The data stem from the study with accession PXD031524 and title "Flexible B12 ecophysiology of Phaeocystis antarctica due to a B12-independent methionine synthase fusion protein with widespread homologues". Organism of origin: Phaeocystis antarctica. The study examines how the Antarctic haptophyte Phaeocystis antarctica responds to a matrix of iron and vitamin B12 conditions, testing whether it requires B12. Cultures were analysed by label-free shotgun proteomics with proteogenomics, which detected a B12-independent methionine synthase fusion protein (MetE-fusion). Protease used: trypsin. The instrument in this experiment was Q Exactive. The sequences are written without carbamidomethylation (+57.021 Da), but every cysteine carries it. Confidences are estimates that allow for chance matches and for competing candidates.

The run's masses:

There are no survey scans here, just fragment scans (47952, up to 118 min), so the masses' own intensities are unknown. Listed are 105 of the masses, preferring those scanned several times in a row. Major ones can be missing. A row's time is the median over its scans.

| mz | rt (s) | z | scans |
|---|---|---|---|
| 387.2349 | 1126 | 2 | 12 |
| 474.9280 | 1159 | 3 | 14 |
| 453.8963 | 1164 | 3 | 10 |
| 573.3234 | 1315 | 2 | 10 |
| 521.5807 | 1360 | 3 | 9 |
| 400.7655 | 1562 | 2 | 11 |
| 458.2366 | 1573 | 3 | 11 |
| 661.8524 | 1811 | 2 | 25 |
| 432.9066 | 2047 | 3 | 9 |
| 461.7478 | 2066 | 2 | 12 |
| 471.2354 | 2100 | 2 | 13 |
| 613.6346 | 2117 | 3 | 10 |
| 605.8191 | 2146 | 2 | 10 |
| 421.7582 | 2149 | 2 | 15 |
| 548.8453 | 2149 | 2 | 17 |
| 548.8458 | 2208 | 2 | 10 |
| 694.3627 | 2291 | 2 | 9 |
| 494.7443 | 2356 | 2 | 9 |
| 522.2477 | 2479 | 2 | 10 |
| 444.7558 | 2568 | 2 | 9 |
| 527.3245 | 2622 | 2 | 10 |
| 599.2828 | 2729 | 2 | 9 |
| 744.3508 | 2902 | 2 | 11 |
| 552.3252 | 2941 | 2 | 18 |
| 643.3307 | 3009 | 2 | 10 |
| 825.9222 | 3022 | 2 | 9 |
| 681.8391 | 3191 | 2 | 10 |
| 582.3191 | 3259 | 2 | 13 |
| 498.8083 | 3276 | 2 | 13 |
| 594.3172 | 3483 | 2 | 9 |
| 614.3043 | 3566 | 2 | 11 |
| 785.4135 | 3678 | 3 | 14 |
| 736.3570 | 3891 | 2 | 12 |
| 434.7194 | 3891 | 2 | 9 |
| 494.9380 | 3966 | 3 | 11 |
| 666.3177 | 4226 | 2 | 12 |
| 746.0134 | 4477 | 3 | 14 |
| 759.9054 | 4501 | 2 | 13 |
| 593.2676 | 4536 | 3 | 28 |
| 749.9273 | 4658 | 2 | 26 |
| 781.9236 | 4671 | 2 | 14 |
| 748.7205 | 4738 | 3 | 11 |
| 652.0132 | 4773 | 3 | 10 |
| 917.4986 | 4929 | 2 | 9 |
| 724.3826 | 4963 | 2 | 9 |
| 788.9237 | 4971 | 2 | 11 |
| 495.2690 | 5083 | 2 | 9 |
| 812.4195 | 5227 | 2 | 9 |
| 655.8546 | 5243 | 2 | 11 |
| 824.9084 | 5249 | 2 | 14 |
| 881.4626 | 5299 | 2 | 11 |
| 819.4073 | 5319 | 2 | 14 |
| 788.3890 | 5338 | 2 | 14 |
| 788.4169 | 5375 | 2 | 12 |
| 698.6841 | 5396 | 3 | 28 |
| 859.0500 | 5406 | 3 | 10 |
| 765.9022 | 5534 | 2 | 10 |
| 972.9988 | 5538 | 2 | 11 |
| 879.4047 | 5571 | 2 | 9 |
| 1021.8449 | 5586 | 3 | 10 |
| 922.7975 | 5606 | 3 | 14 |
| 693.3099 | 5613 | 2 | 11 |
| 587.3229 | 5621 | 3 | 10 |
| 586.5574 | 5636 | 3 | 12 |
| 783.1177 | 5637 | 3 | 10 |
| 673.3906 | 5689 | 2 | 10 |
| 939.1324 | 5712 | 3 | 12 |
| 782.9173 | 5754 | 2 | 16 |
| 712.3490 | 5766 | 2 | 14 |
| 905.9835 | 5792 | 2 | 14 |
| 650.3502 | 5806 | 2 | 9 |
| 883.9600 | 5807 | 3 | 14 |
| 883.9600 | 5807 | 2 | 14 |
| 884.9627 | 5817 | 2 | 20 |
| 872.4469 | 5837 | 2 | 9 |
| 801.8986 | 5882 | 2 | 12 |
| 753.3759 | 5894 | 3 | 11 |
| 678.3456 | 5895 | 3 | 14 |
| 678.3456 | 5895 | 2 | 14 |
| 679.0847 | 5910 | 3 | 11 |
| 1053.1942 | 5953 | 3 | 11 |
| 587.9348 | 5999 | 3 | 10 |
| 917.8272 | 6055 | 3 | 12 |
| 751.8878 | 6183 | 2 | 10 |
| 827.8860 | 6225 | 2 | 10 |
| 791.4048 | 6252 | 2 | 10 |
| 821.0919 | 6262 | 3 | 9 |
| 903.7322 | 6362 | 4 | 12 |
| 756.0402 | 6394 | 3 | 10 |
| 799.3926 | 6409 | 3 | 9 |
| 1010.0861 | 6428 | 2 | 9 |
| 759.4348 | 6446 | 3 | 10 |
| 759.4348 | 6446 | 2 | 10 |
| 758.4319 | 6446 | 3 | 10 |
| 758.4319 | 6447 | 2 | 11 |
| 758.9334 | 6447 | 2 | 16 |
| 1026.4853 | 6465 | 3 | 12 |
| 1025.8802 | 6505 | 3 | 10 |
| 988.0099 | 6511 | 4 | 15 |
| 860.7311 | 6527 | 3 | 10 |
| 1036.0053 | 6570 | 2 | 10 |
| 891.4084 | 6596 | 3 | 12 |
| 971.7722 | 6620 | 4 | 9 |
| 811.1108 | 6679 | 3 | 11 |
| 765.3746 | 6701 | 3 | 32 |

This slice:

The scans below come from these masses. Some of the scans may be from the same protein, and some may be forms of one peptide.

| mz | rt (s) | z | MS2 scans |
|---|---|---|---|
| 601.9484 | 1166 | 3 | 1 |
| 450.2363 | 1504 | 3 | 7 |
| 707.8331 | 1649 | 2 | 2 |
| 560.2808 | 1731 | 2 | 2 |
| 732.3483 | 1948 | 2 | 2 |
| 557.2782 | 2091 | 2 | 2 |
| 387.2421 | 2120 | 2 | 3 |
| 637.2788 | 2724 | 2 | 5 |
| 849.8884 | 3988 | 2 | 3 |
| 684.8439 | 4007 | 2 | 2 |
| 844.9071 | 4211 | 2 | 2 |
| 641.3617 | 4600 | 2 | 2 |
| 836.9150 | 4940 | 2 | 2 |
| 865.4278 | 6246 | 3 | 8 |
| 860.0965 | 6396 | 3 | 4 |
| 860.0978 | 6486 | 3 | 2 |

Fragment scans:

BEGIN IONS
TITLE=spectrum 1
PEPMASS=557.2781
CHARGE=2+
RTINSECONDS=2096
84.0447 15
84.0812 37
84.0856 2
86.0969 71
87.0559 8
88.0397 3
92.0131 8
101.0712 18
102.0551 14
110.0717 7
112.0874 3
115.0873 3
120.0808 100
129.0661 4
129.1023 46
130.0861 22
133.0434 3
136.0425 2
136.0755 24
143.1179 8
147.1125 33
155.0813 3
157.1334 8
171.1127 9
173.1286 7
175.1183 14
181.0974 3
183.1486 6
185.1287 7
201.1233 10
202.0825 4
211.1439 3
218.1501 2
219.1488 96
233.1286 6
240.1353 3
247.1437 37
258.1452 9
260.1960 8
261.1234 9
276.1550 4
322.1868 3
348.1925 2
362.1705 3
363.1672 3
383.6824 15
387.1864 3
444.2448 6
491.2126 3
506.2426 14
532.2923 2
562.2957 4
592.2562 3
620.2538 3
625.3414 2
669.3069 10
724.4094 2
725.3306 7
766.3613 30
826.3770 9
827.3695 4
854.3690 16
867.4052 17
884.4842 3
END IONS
Explained peaks: y_1 (147.1125), y_2 (276.1550), y_4 (506.2426), y_5 (669.3069), y_6 (766.3613), y_6^2 (383.6824), y_7 (867.4052), b_2 (247.1437), b_3 (348.1925), y_1-H2O (129.1023), y_1-NH3 (130.0861), y_2-H2O (258.1452), y_3-H2O (387.1864), a_2 (219.1488), internal-VT-CO (173.1286), internal-VT (201.1233), internal-PY-CO (233.1286), internal-PY (261.1234), internal-TPY (362.1705), internal-PYTE (491.2126), internal-PYTEE (620.2538), Imm-E-H2O (84.0447), Imm-K-NH3 (84.0812), Imm-E (102.0551), Imm-F (120.0808), Imm-Y (136.0755)
Sequence: FVTPYTEEK
Conf.: 0.99

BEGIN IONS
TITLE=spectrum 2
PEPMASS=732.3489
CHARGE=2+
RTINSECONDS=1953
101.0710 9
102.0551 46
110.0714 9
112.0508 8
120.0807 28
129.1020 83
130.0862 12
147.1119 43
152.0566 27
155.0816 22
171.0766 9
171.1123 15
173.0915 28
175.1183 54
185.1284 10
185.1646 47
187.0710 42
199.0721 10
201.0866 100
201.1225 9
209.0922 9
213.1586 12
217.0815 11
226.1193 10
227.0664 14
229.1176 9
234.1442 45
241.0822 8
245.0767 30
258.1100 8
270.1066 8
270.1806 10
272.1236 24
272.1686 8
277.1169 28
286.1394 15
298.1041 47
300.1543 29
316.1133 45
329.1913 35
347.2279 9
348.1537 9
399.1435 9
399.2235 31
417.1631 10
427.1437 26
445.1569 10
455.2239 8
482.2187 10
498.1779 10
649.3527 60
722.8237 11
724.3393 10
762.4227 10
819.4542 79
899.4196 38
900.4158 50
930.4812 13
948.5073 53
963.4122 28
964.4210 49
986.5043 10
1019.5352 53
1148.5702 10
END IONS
Explained peaks: y_1 (147.1119), y_2 (234.1442), y_3 (347.2279), y_7 (649.3527), y_8 (762.4227), y_9 (819.4542), y_10 (948.5073), y_11 (1019.5352), y_12 (1148.5702), b_2 (245.0767), b_3 (316.1133), b_4 (445.1569), y_1-H2O (129.1020), y_1-NH3 (130.0862), y_10-H2O (930.4812), b_2-H2O (227.0664), b_3-H2O (298.1041), b_4-H2O (427.1437), b_5-H2O (498.1779), a_1 (102.0551), a_2 (217.0815), a_4 (417.1631), internal-AEG (258.1100), internal-AEA (272.1236), internal-EGL (300.1543)
Sequence: EDAEAEGLGSSAISK
Conf.: 0.99

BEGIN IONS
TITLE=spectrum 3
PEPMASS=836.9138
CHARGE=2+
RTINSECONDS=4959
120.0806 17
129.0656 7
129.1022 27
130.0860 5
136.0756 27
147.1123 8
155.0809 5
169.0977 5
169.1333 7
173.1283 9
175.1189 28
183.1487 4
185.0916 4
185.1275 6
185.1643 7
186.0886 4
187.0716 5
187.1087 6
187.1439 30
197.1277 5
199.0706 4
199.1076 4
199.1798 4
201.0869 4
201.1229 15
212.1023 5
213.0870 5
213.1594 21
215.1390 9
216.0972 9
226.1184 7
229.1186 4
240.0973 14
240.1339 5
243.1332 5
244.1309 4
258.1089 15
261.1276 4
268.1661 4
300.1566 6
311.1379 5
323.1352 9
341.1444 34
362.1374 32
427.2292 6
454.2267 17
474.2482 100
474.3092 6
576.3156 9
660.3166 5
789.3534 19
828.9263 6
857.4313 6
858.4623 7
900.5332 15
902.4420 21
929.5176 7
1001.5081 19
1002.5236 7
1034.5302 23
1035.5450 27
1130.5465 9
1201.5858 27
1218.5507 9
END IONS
Explained peaks: y_1 (175.1189), y_4 (474.2482), y_6 (660.3166), y_7 (789.3534), y_8 (902.4420), y_9 (1001.5081), y_10 (1130.5465), y_11 (1201.5858), b_2 (258.1089), b_2-H2O (240.0973), b_3-H2O (341.1444), b_4-H2O (454.2267), internal-AEV (300.1566)
Sequence: EQTIAEVLEADPAMR
Conf.: 0.99

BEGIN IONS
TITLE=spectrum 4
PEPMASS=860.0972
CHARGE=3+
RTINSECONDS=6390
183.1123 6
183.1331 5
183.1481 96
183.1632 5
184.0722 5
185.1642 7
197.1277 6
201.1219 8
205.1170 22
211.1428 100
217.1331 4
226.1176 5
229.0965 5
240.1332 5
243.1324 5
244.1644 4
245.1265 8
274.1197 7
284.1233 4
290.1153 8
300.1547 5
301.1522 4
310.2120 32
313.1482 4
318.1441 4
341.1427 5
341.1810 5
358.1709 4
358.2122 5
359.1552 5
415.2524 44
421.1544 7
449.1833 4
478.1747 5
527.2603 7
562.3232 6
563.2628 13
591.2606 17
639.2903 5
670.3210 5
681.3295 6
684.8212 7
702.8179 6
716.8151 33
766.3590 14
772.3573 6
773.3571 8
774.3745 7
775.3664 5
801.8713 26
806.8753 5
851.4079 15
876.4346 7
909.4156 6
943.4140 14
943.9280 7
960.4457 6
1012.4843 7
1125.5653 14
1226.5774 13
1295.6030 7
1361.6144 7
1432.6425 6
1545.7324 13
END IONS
Explained peaks: y_2 (205.1170), y_4 (415.2524), y_5 (562.3232), b_3 (290.1153), b_4 (421.1544), b_5 (478.1747), b_6 (591.2606), b_13 (1361.6144), b_14 (1432.6425), b_14^2 (716.8151), b_15 (1545.7324), b_15^2 (773.3571), b_16^2 (801.8713), b_17^2 (851.4079), b_3-CH4SO (226.1176), b_6-CH4SO (527.2603), b_19-H2O^2 (943.4140), b_19-NH3^2 (943.9280), a_6 (563.2628), internal-PIV (310.2120), internal-GM(ox)I (318.1441), internal-LFP (358.2122), internal-GVDS (359.1552), internal-M(ox)MGI (449.1833)
Sequence: AAM(ox)MGITGM(ox)ITHNALGVDSLFPIVS
Conf.: 0.55
Alternative assignments: AAMM(ox)GITGM(ox)ITHNALGVDSLFPIVS 0.45
The doubt is over which residue is modified.

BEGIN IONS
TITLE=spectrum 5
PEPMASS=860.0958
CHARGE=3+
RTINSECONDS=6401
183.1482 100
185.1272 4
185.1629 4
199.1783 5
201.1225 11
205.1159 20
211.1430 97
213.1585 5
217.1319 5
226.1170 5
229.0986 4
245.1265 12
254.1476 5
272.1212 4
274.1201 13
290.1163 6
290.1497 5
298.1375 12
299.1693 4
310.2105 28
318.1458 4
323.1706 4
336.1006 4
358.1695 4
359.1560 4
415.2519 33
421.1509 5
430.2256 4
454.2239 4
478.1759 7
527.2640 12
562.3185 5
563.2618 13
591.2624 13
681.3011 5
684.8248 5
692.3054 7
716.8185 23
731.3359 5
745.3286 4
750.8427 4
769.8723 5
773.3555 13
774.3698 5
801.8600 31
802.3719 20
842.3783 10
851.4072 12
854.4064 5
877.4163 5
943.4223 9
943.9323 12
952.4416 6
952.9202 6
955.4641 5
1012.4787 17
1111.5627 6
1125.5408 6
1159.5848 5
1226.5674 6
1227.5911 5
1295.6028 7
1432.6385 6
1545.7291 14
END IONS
Explained peaks: y_2 (205.1159), y_4 (415.2519), y_5 (562.3185), b_3 (274.1201), b_4 (421.1509), b_5 (478.1759), b_6 (591.2624), b_7 (692.3054), b_13^2 (681.3011), b_14 (1432.6385), b_14^2 (716.8185), b_15 (1545.7291), b_15^2 (773.3555), b_16^2 (801.8600), b_17^2 (851.4072), b_19^2 (952.4416), b_6-CH4SO (527.2640), b_8-H2O (731.3359), b_19-H2O^2 (943.4223), b_19-NH3^2 (943.9323), a_6 (563.2618), precursor-NH3^3 (854.4064), internal-GVD (272.1212), internal-NAL (299.1693), internal-PIV (310.2105), internal-M(ox)GI (318.1458), internal-MM(ox)G (336.1006), internal-GVDS (359.1560)
Sequence: AAMM(ox)GITGM(ox)ITHNALGVDSLFPIVS
Conf.: 0.60
Alternative assignments: AAM(ox)MGITGM(ox)ITHNALGVDSLFPIVS 0.40
The doubt is over which residue is modified.

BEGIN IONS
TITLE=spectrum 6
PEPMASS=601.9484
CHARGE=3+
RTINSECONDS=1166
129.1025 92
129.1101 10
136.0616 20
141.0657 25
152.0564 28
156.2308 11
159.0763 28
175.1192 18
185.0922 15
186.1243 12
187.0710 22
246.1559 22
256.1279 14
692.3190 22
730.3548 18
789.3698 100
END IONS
Explained peaks: y_1 (175.1192), y_2 (246.1559), y_6 (692.3190), y_7 (789.3698), y_13^2 (730.3548), b_2 (187.0710), a_2 (159.0763), internal-GK (186.1243)
Sequence: ADGTLEENGKPTSEEAR
Conf.: 0.90

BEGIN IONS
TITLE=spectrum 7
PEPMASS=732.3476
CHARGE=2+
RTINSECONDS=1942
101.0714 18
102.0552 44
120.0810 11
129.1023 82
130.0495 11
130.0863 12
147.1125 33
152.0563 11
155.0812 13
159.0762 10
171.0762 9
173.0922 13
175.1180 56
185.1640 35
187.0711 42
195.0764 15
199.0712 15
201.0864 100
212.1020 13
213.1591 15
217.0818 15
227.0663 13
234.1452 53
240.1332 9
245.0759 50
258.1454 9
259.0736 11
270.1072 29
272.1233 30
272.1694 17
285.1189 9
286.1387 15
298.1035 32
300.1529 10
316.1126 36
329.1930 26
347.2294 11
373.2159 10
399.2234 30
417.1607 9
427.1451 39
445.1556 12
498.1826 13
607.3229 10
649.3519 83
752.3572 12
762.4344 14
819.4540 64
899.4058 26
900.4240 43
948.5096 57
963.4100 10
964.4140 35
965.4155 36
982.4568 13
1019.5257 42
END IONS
The same precursor as scan 2 and at about the same time. Recurring here: that scan's y_1, y_2, y_3, y_7, y_8, y_9, y_10 and y_11.
Explained peaks: y_1 (147.1125), y_2 (234.1452), y_3 (347.2294), y_7 (649.3519), y_8 (762.4344), y_9 (819.4540), y_10 (948.5096), y_11 (1019.5257), b_2 (245.0759), b_3 (316.1126), b_4 (445.1556), y_1-H2O (129.1023), y_1-NH3 (130.0863), b_2-H2O (227.0663), b_3-H2O (298.1035), b_4-H2O (427.1451), b_5-H2O (498.1826), a_1 (102.0552), a_2 (217.0818), a_4 (417.1607), internal-SA (159.0762), internal-AE-CO (173.0922), internal-DA (187.0711), internal-AE (201.0864), internal-LGS-H2O (240.1332), internal-LGS (258.1454), internal-AEA (272.1233), internal-EGL (300.1529)
Sequence: EDAEAEGLGSSAISK
Conf.: 0.99

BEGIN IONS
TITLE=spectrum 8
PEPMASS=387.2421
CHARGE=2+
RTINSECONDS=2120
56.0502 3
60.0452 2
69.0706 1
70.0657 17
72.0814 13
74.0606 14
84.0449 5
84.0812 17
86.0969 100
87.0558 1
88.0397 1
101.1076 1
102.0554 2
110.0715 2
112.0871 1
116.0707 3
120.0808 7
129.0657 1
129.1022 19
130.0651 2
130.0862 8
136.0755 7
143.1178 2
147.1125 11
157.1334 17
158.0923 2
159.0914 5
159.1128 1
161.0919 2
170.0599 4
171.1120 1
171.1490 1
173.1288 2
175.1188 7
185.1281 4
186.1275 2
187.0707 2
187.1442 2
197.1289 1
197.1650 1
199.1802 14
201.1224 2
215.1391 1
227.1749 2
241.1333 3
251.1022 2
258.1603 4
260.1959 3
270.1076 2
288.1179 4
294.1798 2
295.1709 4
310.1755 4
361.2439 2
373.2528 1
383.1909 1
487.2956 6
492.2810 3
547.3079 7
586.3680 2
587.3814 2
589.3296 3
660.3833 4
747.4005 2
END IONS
Explained peaks: y_1 (147.1125), y_2 (260.1959), y_3 (361.2439), y_5 (547.3079), b_2 (227.1749), y_1-H2O (129.1022), y_1-NH3 (130.0862), a_2 (199.1802), internal-LG-CO (143.1178), internal-LG (171.1120), internal-GE (187.0707), internal-TL-CO (187.1442), internal-TL-H2O (197.1289), internal-TL (215.1391), internal-GET-H2O (270.1076), internal-GET (288.1179), Imm-T (74.0606), Imm-E-H2O (84.0449), Imm-K-NH3 (84.0812), Imm-L/I (86.0969), Imm-K (101.1076), Imm-E (102.0554)
Sequence: LLGETLK
Conf.: 0.90

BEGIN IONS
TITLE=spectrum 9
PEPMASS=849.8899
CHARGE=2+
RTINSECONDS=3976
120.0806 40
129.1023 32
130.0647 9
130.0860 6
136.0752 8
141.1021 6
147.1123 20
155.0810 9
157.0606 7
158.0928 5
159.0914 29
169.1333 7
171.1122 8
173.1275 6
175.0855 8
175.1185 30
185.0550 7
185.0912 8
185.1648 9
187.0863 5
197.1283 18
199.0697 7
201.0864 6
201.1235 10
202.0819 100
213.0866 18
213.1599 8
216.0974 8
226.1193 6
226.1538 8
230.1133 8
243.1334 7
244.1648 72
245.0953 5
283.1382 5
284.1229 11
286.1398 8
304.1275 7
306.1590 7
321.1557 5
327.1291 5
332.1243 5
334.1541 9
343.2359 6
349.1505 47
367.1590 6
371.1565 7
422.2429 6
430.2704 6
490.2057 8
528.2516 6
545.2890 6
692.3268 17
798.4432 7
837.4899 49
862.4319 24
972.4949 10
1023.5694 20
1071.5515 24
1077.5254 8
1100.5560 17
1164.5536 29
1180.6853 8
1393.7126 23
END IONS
Explained peaks: y_1 (147.1123), y_2 (244.1648), y_3 (343.2359), y_5 (545.2890), y_6 (692.3268), y_8 (862.4319), y_10 (1077.5254), y_11 (1164.5536), b_2 (202.0819), b_3 (349.1505), y_1-H2O (129.1023), y_1-NH3 (130.0860), y_2-H2O (226.1538), y_11-CH4SO (1100.5560), b_2-NH3 (185.0550), b_3-NH3 (332.1243), a_3 (321.1557), internal-VP-CO (169.1333), internal-GI (171.1122), internal-VP (197.1283), internal-SQ (216.0974), internal-FW-CO (306.1590), internal-FW (334.1541), Imm-F (120.0806), Imm-W (159.0914)
Sequence: SNFWSSQGIM(ox)DSVPK
Conf.: 0.99

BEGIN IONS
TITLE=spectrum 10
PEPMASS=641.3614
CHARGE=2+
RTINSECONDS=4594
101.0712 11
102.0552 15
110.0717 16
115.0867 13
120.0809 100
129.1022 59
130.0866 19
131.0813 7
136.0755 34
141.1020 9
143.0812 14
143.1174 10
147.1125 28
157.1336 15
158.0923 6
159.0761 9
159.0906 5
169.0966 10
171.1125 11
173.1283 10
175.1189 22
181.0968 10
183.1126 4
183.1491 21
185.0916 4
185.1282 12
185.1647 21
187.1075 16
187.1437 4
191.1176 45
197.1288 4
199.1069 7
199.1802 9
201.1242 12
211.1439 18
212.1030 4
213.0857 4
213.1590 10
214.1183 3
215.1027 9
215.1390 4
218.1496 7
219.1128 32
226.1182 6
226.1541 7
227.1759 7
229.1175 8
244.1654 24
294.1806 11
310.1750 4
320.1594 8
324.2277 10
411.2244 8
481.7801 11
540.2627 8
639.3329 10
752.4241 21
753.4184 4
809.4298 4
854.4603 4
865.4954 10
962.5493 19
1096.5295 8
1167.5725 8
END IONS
Explained peaks: y_1 (147.1125), y_2 (310.1750), y_3 (411.2244), y_4 (540.2627), y_5 (639.3329), y_6 (752.4241), y_7 (865.4954), y_8 (962.5493), y_8^2 (481.7801), b_2 (219.1128), b_3 (320.1594), y_1-H2O (129.1022), y_1-NH3 (130.0866), a_2 (191.1176), internal-TP-CO (171.1125), internal-TP-H2O (181.0968), internal-PL-CO (183.1491), internal-LV-CO (185.1647), internal-TP (199.1069), internal-LL-CO (199.1802), internal-VE-CO (201.1242), internal-PL (211.1439), internal-LV (213.1590), internal-LL (227.1759), internal-VE (229.1175), internal-PLL (324.2277), Imm-E (102.0552), Imm-F (120.0809), Imm-Y (136.0755)
Sequence: AFTPLLVETYK
Conf.: 0.99

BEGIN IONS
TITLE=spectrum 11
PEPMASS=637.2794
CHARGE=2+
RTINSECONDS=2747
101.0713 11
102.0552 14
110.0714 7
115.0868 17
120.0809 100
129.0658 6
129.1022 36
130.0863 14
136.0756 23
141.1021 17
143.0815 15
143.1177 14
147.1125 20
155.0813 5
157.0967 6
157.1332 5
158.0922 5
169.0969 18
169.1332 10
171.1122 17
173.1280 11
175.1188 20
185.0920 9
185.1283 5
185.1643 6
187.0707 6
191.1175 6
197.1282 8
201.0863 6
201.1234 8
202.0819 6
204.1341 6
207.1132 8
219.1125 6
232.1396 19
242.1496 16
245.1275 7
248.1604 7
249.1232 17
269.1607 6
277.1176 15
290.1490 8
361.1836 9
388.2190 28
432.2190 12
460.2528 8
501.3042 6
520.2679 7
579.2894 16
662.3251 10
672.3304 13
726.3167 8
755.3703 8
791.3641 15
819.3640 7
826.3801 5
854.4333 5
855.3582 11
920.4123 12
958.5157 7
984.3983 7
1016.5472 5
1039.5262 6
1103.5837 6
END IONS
Explained peaks: y_1 (175.1188), y_2 (232.1396), y_3 (361.1836), y_4 (432.2190), y_5 (579.2894), y_6 (726.3167), y_7 (855.3582), y_8 (984.3983), b_2 (143.0815), b_3 (290.1490), y_1-NH3 (158.0922), y_6-CH4SO (662.3251), y_7-CH4SO (791.3641), y_8-CH4SO (920.4123), a_2 (115.0868), Imm-E (102.0552), Imm-F (120.0809)
Sequence: AAFEEM(ox)FAEGR
Conf.: 0.99

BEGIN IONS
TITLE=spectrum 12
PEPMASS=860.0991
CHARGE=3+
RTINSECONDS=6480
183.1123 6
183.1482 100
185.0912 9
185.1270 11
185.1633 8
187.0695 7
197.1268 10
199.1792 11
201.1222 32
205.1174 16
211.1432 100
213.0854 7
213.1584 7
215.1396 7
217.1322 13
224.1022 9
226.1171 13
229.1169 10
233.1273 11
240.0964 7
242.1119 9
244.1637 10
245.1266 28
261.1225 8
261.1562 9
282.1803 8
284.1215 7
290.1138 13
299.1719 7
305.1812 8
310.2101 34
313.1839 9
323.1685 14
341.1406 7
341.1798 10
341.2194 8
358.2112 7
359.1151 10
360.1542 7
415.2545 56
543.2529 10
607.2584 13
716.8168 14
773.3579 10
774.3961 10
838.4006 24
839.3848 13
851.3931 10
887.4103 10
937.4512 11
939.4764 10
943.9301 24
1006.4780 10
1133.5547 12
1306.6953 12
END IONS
Explained peaks: y_2 (205.1174), y_4 (415.2545), b_3 (290.1138), b_6 (607.2584), b_14^2 (716.8168), b_15^2 (773.3579), b_17^2 (851.3931), b_3-CH4SO (226.1171), b_6-CH4SO (543.2529), b_19-NH3^2 (943.9301)
Sequence: AAM(ox)M(ox)GITGMITHNALGVDSLFPIVS
Conf.: 0.80
Alternative assignments: AAM(ox)MGITGM(ox)ITHNALGVDSLFPIVS 0.10
The doubt is over which residue is modified.

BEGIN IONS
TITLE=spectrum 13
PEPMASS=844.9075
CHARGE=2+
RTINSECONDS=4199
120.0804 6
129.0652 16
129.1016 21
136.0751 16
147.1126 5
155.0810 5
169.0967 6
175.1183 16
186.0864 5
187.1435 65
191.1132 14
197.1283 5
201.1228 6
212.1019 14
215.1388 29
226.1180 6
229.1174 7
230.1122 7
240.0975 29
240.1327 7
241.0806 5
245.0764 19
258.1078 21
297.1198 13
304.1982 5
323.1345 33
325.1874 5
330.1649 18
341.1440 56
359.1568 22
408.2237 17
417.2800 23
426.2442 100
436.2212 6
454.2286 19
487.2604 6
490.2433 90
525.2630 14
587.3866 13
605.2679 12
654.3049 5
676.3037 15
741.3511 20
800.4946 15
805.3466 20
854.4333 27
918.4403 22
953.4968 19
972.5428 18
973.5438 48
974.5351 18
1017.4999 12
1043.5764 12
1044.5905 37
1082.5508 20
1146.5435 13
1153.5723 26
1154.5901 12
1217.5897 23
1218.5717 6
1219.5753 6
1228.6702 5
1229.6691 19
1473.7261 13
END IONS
Against scan 3, this peptide measures about 15.99 Da heavier. Recurring here: scan 3's b_2 and y_1. Shifted by that mass: that scan's y_4 to 490.2433, y_6 to 676.3037, y_7 to 805.3466, y_8 to 918.4403, y_9 to 1017.4999.
Explained peaks: y_1 (175.1183), y_4 (490.2433), y_5 (605.2679), y_6 (676.3037), y_7 (805.3466), y_8 (918.4403), y_9 (1017.4999), y_10 (1146.5435), y_11 (1217.5897), b_2 (258.1078), b_3 (359.1568), y_4-CH4SO (426.2442), y_7-CH4SO (741.3511), y_8-CH4SO (854.4333), y_9-CH4SO (953.4968), y_10-CH4SO (1082.5508), b_2-H2O (240.0975), b_2-NH3 (241.0806), b_3-H2O (341.1440), b_4-H2O (454.2286), b_5-H2O (525.2630), b_6-H2O (654.3049), a_2 (230.1122)
Sequence: EQTIAEVLEADPAM(ox)R
Conf.: 0.90

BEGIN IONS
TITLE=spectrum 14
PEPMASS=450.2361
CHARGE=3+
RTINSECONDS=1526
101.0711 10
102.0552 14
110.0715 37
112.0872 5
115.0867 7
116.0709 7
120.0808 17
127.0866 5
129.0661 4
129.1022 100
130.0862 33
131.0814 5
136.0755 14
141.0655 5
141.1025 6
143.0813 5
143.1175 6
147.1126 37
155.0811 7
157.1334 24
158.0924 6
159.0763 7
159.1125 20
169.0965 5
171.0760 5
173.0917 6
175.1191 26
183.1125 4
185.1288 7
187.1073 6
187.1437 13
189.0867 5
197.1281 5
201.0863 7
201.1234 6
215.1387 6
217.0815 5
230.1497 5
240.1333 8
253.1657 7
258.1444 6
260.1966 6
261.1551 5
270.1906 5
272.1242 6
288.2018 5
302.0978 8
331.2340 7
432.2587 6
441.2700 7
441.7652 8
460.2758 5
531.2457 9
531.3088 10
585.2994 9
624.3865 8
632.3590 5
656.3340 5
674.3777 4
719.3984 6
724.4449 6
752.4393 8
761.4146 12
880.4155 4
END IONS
Explained peaks: y_1 (147.1126), y_2 (260.1966), y_3 (331.2340), y_4 (460.2758), y_5 (531.3088), y_6 (632.3590), y_7 (719.3984), b_2 (230.1497), b_3^2 (173.0917), b_5 (531.2457), y_1-H2O (129.1022), y_1-NH3 (130.0862), Imm-E (102.0552)
Sequence: TKDGEVSTAEALK
Conf.: 0.99

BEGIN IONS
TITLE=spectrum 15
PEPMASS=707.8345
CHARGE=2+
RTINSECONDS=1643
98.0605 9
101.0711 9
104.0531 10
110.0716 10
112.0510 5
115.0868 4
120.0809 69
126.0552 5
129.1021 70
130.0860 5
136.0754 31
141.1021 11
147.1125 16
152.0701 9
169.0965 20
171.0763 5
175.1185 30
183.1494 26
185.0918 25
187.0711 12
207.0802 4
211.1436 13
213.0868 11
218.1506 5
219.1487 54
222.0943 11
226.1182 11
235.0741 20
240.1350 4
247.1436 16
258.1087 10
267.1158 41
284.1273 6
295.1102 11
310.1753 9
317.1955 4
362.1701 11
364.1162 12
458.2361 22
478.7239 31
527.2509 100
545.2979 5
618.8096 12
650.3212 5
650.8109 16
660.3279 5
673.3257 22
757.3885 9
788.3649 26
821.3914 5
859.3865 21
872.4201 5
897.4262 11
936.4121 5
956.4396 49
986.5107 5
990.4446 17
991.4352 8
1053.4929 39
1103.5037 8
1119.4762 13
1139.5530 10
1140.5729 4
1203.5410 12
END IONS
Explained peaks: y_1 (175.1185), y_4 (458.2361), y_6 (673.3257), y_8 (859.3865), y_9 (956.4396), y_9^2 (478.7239), y_10 (1053.4929), y_10^2 (527.2509), b_2 (247.1436), b_3 (362.1701), a_2 (219.1487), internal-PA-CO (141.1021), internal-PA (169.0965), internal-DP-CO (185.0918), internal-AD (187.0711), internal-DP (213.0868), internal-QP (226.1182), Imm-Q (101.0711), Imm-F (120.0809)
Sequence: FVDPPADSQPGER
Conf.: 0.99

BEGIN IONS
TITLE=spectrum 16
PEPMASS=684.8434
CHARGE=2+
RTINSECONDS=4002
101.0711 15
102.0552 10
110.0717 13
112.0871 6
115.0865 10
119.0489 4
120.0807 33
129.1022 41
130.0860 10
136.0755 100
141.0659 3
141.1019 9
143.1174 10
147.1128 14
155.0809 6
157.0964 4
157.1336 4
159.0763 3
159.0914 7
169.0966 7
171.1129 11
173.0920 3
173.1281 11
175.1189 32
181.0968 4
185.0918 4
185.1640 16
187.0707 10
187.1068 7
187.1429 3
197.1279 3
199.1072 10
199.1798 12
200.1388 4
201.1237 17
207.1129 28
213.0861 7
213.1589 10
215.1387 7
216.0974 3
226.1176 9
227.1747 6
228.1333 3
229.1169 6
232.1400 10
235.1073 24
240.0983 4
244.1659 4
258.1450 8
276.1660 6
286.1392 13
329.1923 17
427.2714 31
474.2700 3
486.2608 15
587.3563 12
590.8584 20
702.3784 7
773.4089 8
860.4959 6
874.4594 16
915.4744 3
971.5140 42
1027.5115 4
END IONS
Explained peaks: y_1 (175.1189), y_2 (232.1400), y_4 (474.2700), y_5 (587.3563), y_6 (702.3784), y_7 (773.4089), y_8 (874.4594), y_9 (971.5140), y_9^2 (486.2608), b_2 (235.1073), a_2 (207.1129), Imm-E (102.0552), Imm-R-NH3 (112.0871), Imm-Y (136.0755)
Sequence: AYYPTADLLEGR
Conf.: 0.99

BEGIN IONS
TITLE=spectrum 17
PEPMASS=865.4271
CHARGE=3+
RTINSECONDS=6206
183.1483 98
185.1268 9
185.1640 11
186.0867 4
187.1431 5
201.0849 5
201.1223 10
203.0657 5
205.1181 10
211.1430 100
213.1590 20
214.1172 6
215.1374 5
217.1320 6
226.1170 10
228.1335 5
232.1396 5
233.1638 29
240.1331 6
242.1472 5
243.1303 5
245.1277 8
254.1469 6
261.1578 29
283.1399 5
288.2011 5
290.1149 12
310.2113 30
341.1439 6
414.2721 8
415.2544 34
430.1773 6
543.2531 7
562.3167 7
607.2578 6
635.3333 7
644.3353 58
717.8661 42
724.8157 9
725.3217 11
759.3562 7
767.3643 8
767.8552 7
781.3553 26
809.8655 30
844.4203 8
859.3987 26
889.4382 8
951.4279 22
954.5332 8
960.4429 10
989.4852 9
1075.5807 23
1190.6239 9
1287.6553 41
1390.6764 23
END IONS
Explained peaks: y_2 (205.1181), y_4 (415.2544), y_5 (562.3167), b_6 (607.2578), b_14^2 (724.8157), b_15^2 (781.3553), b_16^2 (809.8655), b_17^2 (859.3987), b_19^2 (960.4429), b_19-H2O^2 (951.4279), b_14^2 isotope (725.3217)
Sequence: AAMM(diox)GITGM(ox)ITHNALGVDSLFPIVS
Conf.: 0.15
Alternative assignments: AAM(ox)M(diox)GITGMITHNALGVDSLFPIVS 0.10; AAM(ox)MGITGM(diox)ITHNALGVDSLFPIVS 0.10; something else 0.65
The doubt is over which residue is modified.

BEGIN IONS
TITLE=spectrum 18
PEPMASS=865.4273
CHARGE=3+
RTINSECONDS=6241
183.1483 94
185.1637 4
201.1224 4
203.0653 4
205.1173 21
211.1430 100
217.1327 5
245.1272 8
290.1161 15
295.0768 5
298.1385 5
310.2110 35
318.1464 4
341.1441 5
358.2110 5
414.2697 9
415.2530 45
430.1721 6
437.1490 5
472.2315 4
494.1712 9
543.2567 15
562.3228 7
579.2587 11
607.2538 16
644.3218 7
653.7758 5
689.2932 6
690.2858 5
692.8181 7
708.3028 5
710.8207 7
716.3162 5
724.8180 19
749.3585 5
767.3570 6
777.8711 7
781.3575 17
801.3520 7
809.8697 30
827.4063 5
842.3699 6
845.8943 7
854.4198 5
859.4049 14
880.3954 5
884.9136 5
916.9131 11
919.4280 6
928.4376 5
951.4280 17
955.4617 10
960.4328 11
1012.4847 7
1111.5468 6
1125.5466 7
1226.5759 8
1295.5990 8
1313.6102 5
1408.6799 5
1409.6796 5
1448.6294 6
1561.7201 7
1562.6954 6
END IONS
Explained peaks: y_2 (205.1173), y_4 (415.2530), y_5 (562.3228), b_4 (437.1490), b_5 (494.1712), b_6 (607.2538), b_7 (708.3028), b_13^2 (689.2932), b_14 (1448.6294), b_14^2 (724.8180), b_15 (1561.7201), b_15^2 (781.3575), b_16^2 (809.8697), b_17^2 (859.4049), b_18^2 (916.9131), b_19^2 (960.4328), b_7-H2O (690.2858), b_16-NH3^2 (801.3520), b_19-H2O^2 (951.4280), a_6 (579.2587), internal-PIV (310.2110), internal-GM(ox)I (318.1464), internal-LFP (358.2110)
Sequence: AAMM(diox)GITGM(ox)ITHNALGVDSLFPIVS
Conf.: 0.55
Alternative assignments: AAM(diox)MGITGM(ox)ITHNALGVDSLFPIVS 0.35; something else 0.10
The doubt is over which residue is modified.

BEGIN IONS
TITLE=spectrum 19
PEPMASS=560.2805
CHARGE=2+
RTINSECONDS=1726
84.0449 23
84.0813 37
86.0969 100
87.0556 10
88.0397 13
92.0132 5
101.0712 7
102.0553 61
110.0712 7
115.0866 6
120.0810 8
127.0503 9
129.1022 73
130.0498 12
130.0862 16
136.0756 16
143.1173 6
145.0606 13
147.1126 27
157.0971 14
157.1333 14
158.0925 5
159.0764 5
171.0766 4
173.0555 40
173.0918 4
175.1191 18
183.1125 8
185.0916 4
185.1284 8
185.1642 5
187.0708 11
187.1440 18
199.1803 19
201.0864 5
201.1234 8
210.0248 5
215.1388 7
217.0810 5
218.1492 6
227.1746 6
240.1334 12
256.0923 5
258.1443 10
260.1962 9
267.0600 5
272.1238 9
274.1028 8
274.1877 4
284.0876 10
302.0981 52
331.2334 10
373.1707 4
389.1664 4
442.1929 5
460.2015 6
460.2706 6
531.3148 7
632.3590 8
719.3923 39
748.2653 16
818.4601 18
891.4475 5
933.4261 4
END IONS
Against scan 14, this peptide measures about 229.14 Da lighter. The peaks in common include scan 14's y_1, y_2, y_3, y_5, y_6 and y_7. Shifted by that mass: that scan's b_5 to 302.0981 (b_3 here).
Explained peaks: y_1 (147.1126), y_2 (260.1962), y_3 (331.2334), y_5 (531.3148), y_6 (632.3590), y_7 (719.3923), y_8 (818.4601), b_2 (173.0555), b_3 (302.0981), y_1-H2O (129.1022), y_1-NH3 (130.0862), b_3-H2O (284.0876), a_1 (88.0397), a_2 (145.0606), a_3 (274.1028), internal-AL-CO (157.1333), internal-GE-CO (159.0764), internal-TA (173.0918), internal-AL (185.1284), internal-GE (187.0708), internal-AE (201.0864), internal-AEA (272.1238), internal-GEVS (373.1707), internal-STAE (389.1664), Imm-E-H2O (84.0449), Imm-K-NH3 (84.0813), Imm-L/I (86.0969), Imm-E (102.0553)
Sequence: DGEVSTAEALK
Conf.: 0.99

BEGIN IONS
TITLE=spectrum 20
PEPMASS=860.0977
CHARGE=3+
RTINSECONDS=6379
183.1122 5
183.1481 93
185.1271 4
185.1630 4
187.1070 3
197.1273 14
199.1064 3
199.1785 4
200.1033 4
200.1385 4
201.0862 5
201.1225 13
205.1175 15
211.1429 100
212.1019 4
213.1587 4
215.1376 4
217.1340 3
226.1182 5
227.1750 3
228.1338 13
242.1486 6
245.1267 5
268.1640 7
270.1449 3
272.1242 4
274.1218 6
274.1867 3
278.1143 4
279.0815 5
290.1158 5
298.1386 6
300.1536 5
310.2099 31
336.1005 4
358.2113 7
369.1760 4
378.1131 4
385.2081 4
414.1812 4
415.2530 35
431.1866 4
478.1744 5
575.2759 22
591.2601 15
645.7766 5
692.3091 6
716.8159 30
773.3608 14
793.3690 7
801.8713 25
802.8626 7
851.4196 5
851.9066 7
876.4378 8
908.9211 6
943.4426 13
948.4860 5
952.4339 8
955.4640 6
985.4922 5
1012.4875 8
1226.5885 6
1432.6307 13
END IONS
Explained peaks: y_2 (205.1175), y_4 (415.2530), b_3 (290.1158), b_5 (478.1744), b_6 (591.2601), b_7 (692.3091), b_14 (1432.6307), b_14^2 (716.8159), b_15^2 (773.3608), b_16^2 (801.8713), b_18^2 (908.9211), b_19^2 (952.4339), y_2-H2O (187.1070), y_19-H2O^2 (985.4922), b_3-CH4SO (226.1182), b_5-CH4SO (414.1812), internal-ALG (242.1486), internal-GVD (272.1242), internal-PIV (310.2099), internal-M(ox)MG (336.1005), internal-LFP (358.2113), internal-LGVD (385.2081)
Sequence: AAM(ox)MGITGM(ox)ITHNALGVDSLFPIVS
Conf.: 0.60
Alternative assignments: AAMM(ox)GITGM(ox)ITHNALGVDSLFPIVS 0.40
The doubt is over which residue is modified.

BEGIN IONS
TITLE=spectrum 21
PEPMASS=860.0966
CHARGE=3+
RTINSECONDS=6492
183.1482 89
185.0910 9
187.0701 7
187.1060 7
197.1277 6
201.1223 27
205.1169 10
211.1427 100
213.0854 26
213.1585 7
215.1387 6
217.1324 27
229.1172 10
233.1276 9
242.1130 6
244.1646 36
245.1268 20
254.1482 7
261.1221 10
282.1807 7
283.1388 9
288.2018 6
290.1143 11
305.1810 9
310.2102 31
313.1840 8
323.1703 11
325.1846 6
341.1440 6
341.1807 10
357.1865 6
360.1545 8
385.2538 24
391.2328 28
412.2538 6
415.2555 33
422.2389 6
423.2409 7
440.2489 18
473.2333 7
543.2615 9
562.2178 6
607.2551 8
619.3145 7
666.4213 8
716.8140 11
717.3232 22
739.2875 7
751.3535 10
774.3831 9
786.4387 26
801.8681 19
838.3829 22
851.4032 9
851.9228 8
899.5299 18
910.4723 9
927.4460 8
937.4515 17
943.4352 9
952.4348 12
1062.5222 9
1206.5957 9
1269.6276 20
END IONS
Explained peaks: y_2 (205.1169), y_4 (415.2555), b_3 (290.1143), b_6 (607.2551), b_14^2 (716.8140), b_16^2 (801.8681), b_17^2 (851.4032), b_19^2 (952.4348), y_2-H2O (187.1060), b_19-H2O^2 (943.4352)
Sequence: AAM(ox)M(ox)GITGMITHNALGVDSLFPIVS
Conf.: 0.85
Alternative assignments: AAM(ox)MGITGM(ox)ITHNALGVDSLFPIVS 0.05
The doubt is over which residue is modified.

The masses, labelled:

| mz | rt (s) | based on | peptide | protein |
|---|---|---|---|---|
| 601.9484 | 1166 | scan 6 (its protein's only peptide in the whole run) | ADGTLEENGKPTSEEAR | Uncharacterized protein (A0A7S0HBI1) (rests on one peptide) |
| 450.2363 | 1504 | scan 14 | TKDGEVSTAEALK | Thioredoxin domain-containing protein (A0A7S0E2L2) |
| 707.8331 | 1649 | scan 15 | FVDPPADSQPGER | tRNA-binding domain-containing protein (A0A7S0HC01) |
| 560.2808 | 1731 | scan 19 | DGEVSTAEALK | Thioredoxin domain-containing protein (A0A7S0E2L2) |
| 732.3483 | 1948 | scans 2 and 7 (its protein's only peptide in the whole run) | EDAEAEGLGSSAISK | Uncharacterized protein (A0A7S0HY53) (rests on one peptide) |
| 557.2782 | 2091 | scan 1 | FVTPYTEEK | ATP synthase subunit d, mitochondrial (A0A7S0HXQ8) |
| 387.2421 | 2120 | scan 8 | LLGETLK | Thioredoxin domain-containing protein (A0A7S0E2L2) |
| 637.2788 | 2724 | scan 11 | AAFEEM(ox)FAEGR | ATP synthase subunit d, mitochondrial (A0A7S0HXQ8) |
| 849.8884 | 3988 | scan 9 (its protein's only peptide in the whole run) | SNFWSSQGIM(ox)DSVPK | Uncharacterized protein (A0A7S0NFT8) (rests on one peptide) |
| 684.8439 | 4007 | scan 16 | AYYPTADLLEGR | tRNA-binding domain-containing protein (A0A7S0HC01) |
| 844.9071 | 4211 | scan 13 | EQTIAEVLEADPAM(ox)R | ATP synthase subunit d, mitochondrial (A0A7S0HXQ8) |
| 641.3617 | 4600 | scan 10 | AFTPLLVETYK | Thioredoxin domain-containing protein (A0A7S0E2L2) |
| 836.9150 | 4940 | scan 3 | EQTIAEVLEADPAMR | ATP synthase subunit d, mitochondrial (A0A7S0HXQ8) |
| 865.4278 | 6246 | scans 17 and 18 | AAMM(diox)GITGM(ox)ITHNALGVDSLFPIVS (site uncertain) | a variant or close relative of Uncharacterized protein (A0A7S0HFU8) |
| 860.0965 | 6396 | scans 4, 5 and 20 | AAMM(ox)GITGM(ox)ITHNALGVDSLFPIVS (site uncertain) | a variant or close relative of Uncharacterized protein (A0A7S0HFU8) |
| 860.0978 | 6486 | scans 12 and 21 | AAM(ox)M(ox)GITGMITHNALGVDSLFPIVS (site uncertain) | a variant or close relative of Uncharacterized protein (A0A7S0HFU8) |

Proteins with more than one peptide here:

- Scans 1, 3, 11 and 13: 3 peptides of ATP synthase subunit d, mitochondrial (PANT1444_LOCUS17895, A0A7S0HXQ8). These scans cover residues 44-52, 152-162 and 191-205 of its 219 residues.
- Scans 8, 10, 14 and 19: 4 peptides of Thioredoxin domain-containing protein (PANT1444_LOCUS3038, A0A7S0E2L2). These scans cover residues 6-25 and 189-199 of its 411 residues.
- Scans 15 and 16: 2 peptides of tRNA-binding domain-containing protein (PANT1444_LOCUS1034, A0A7S0HC01). These scans cover residues 123-134 and 169-181 of its 241 residues.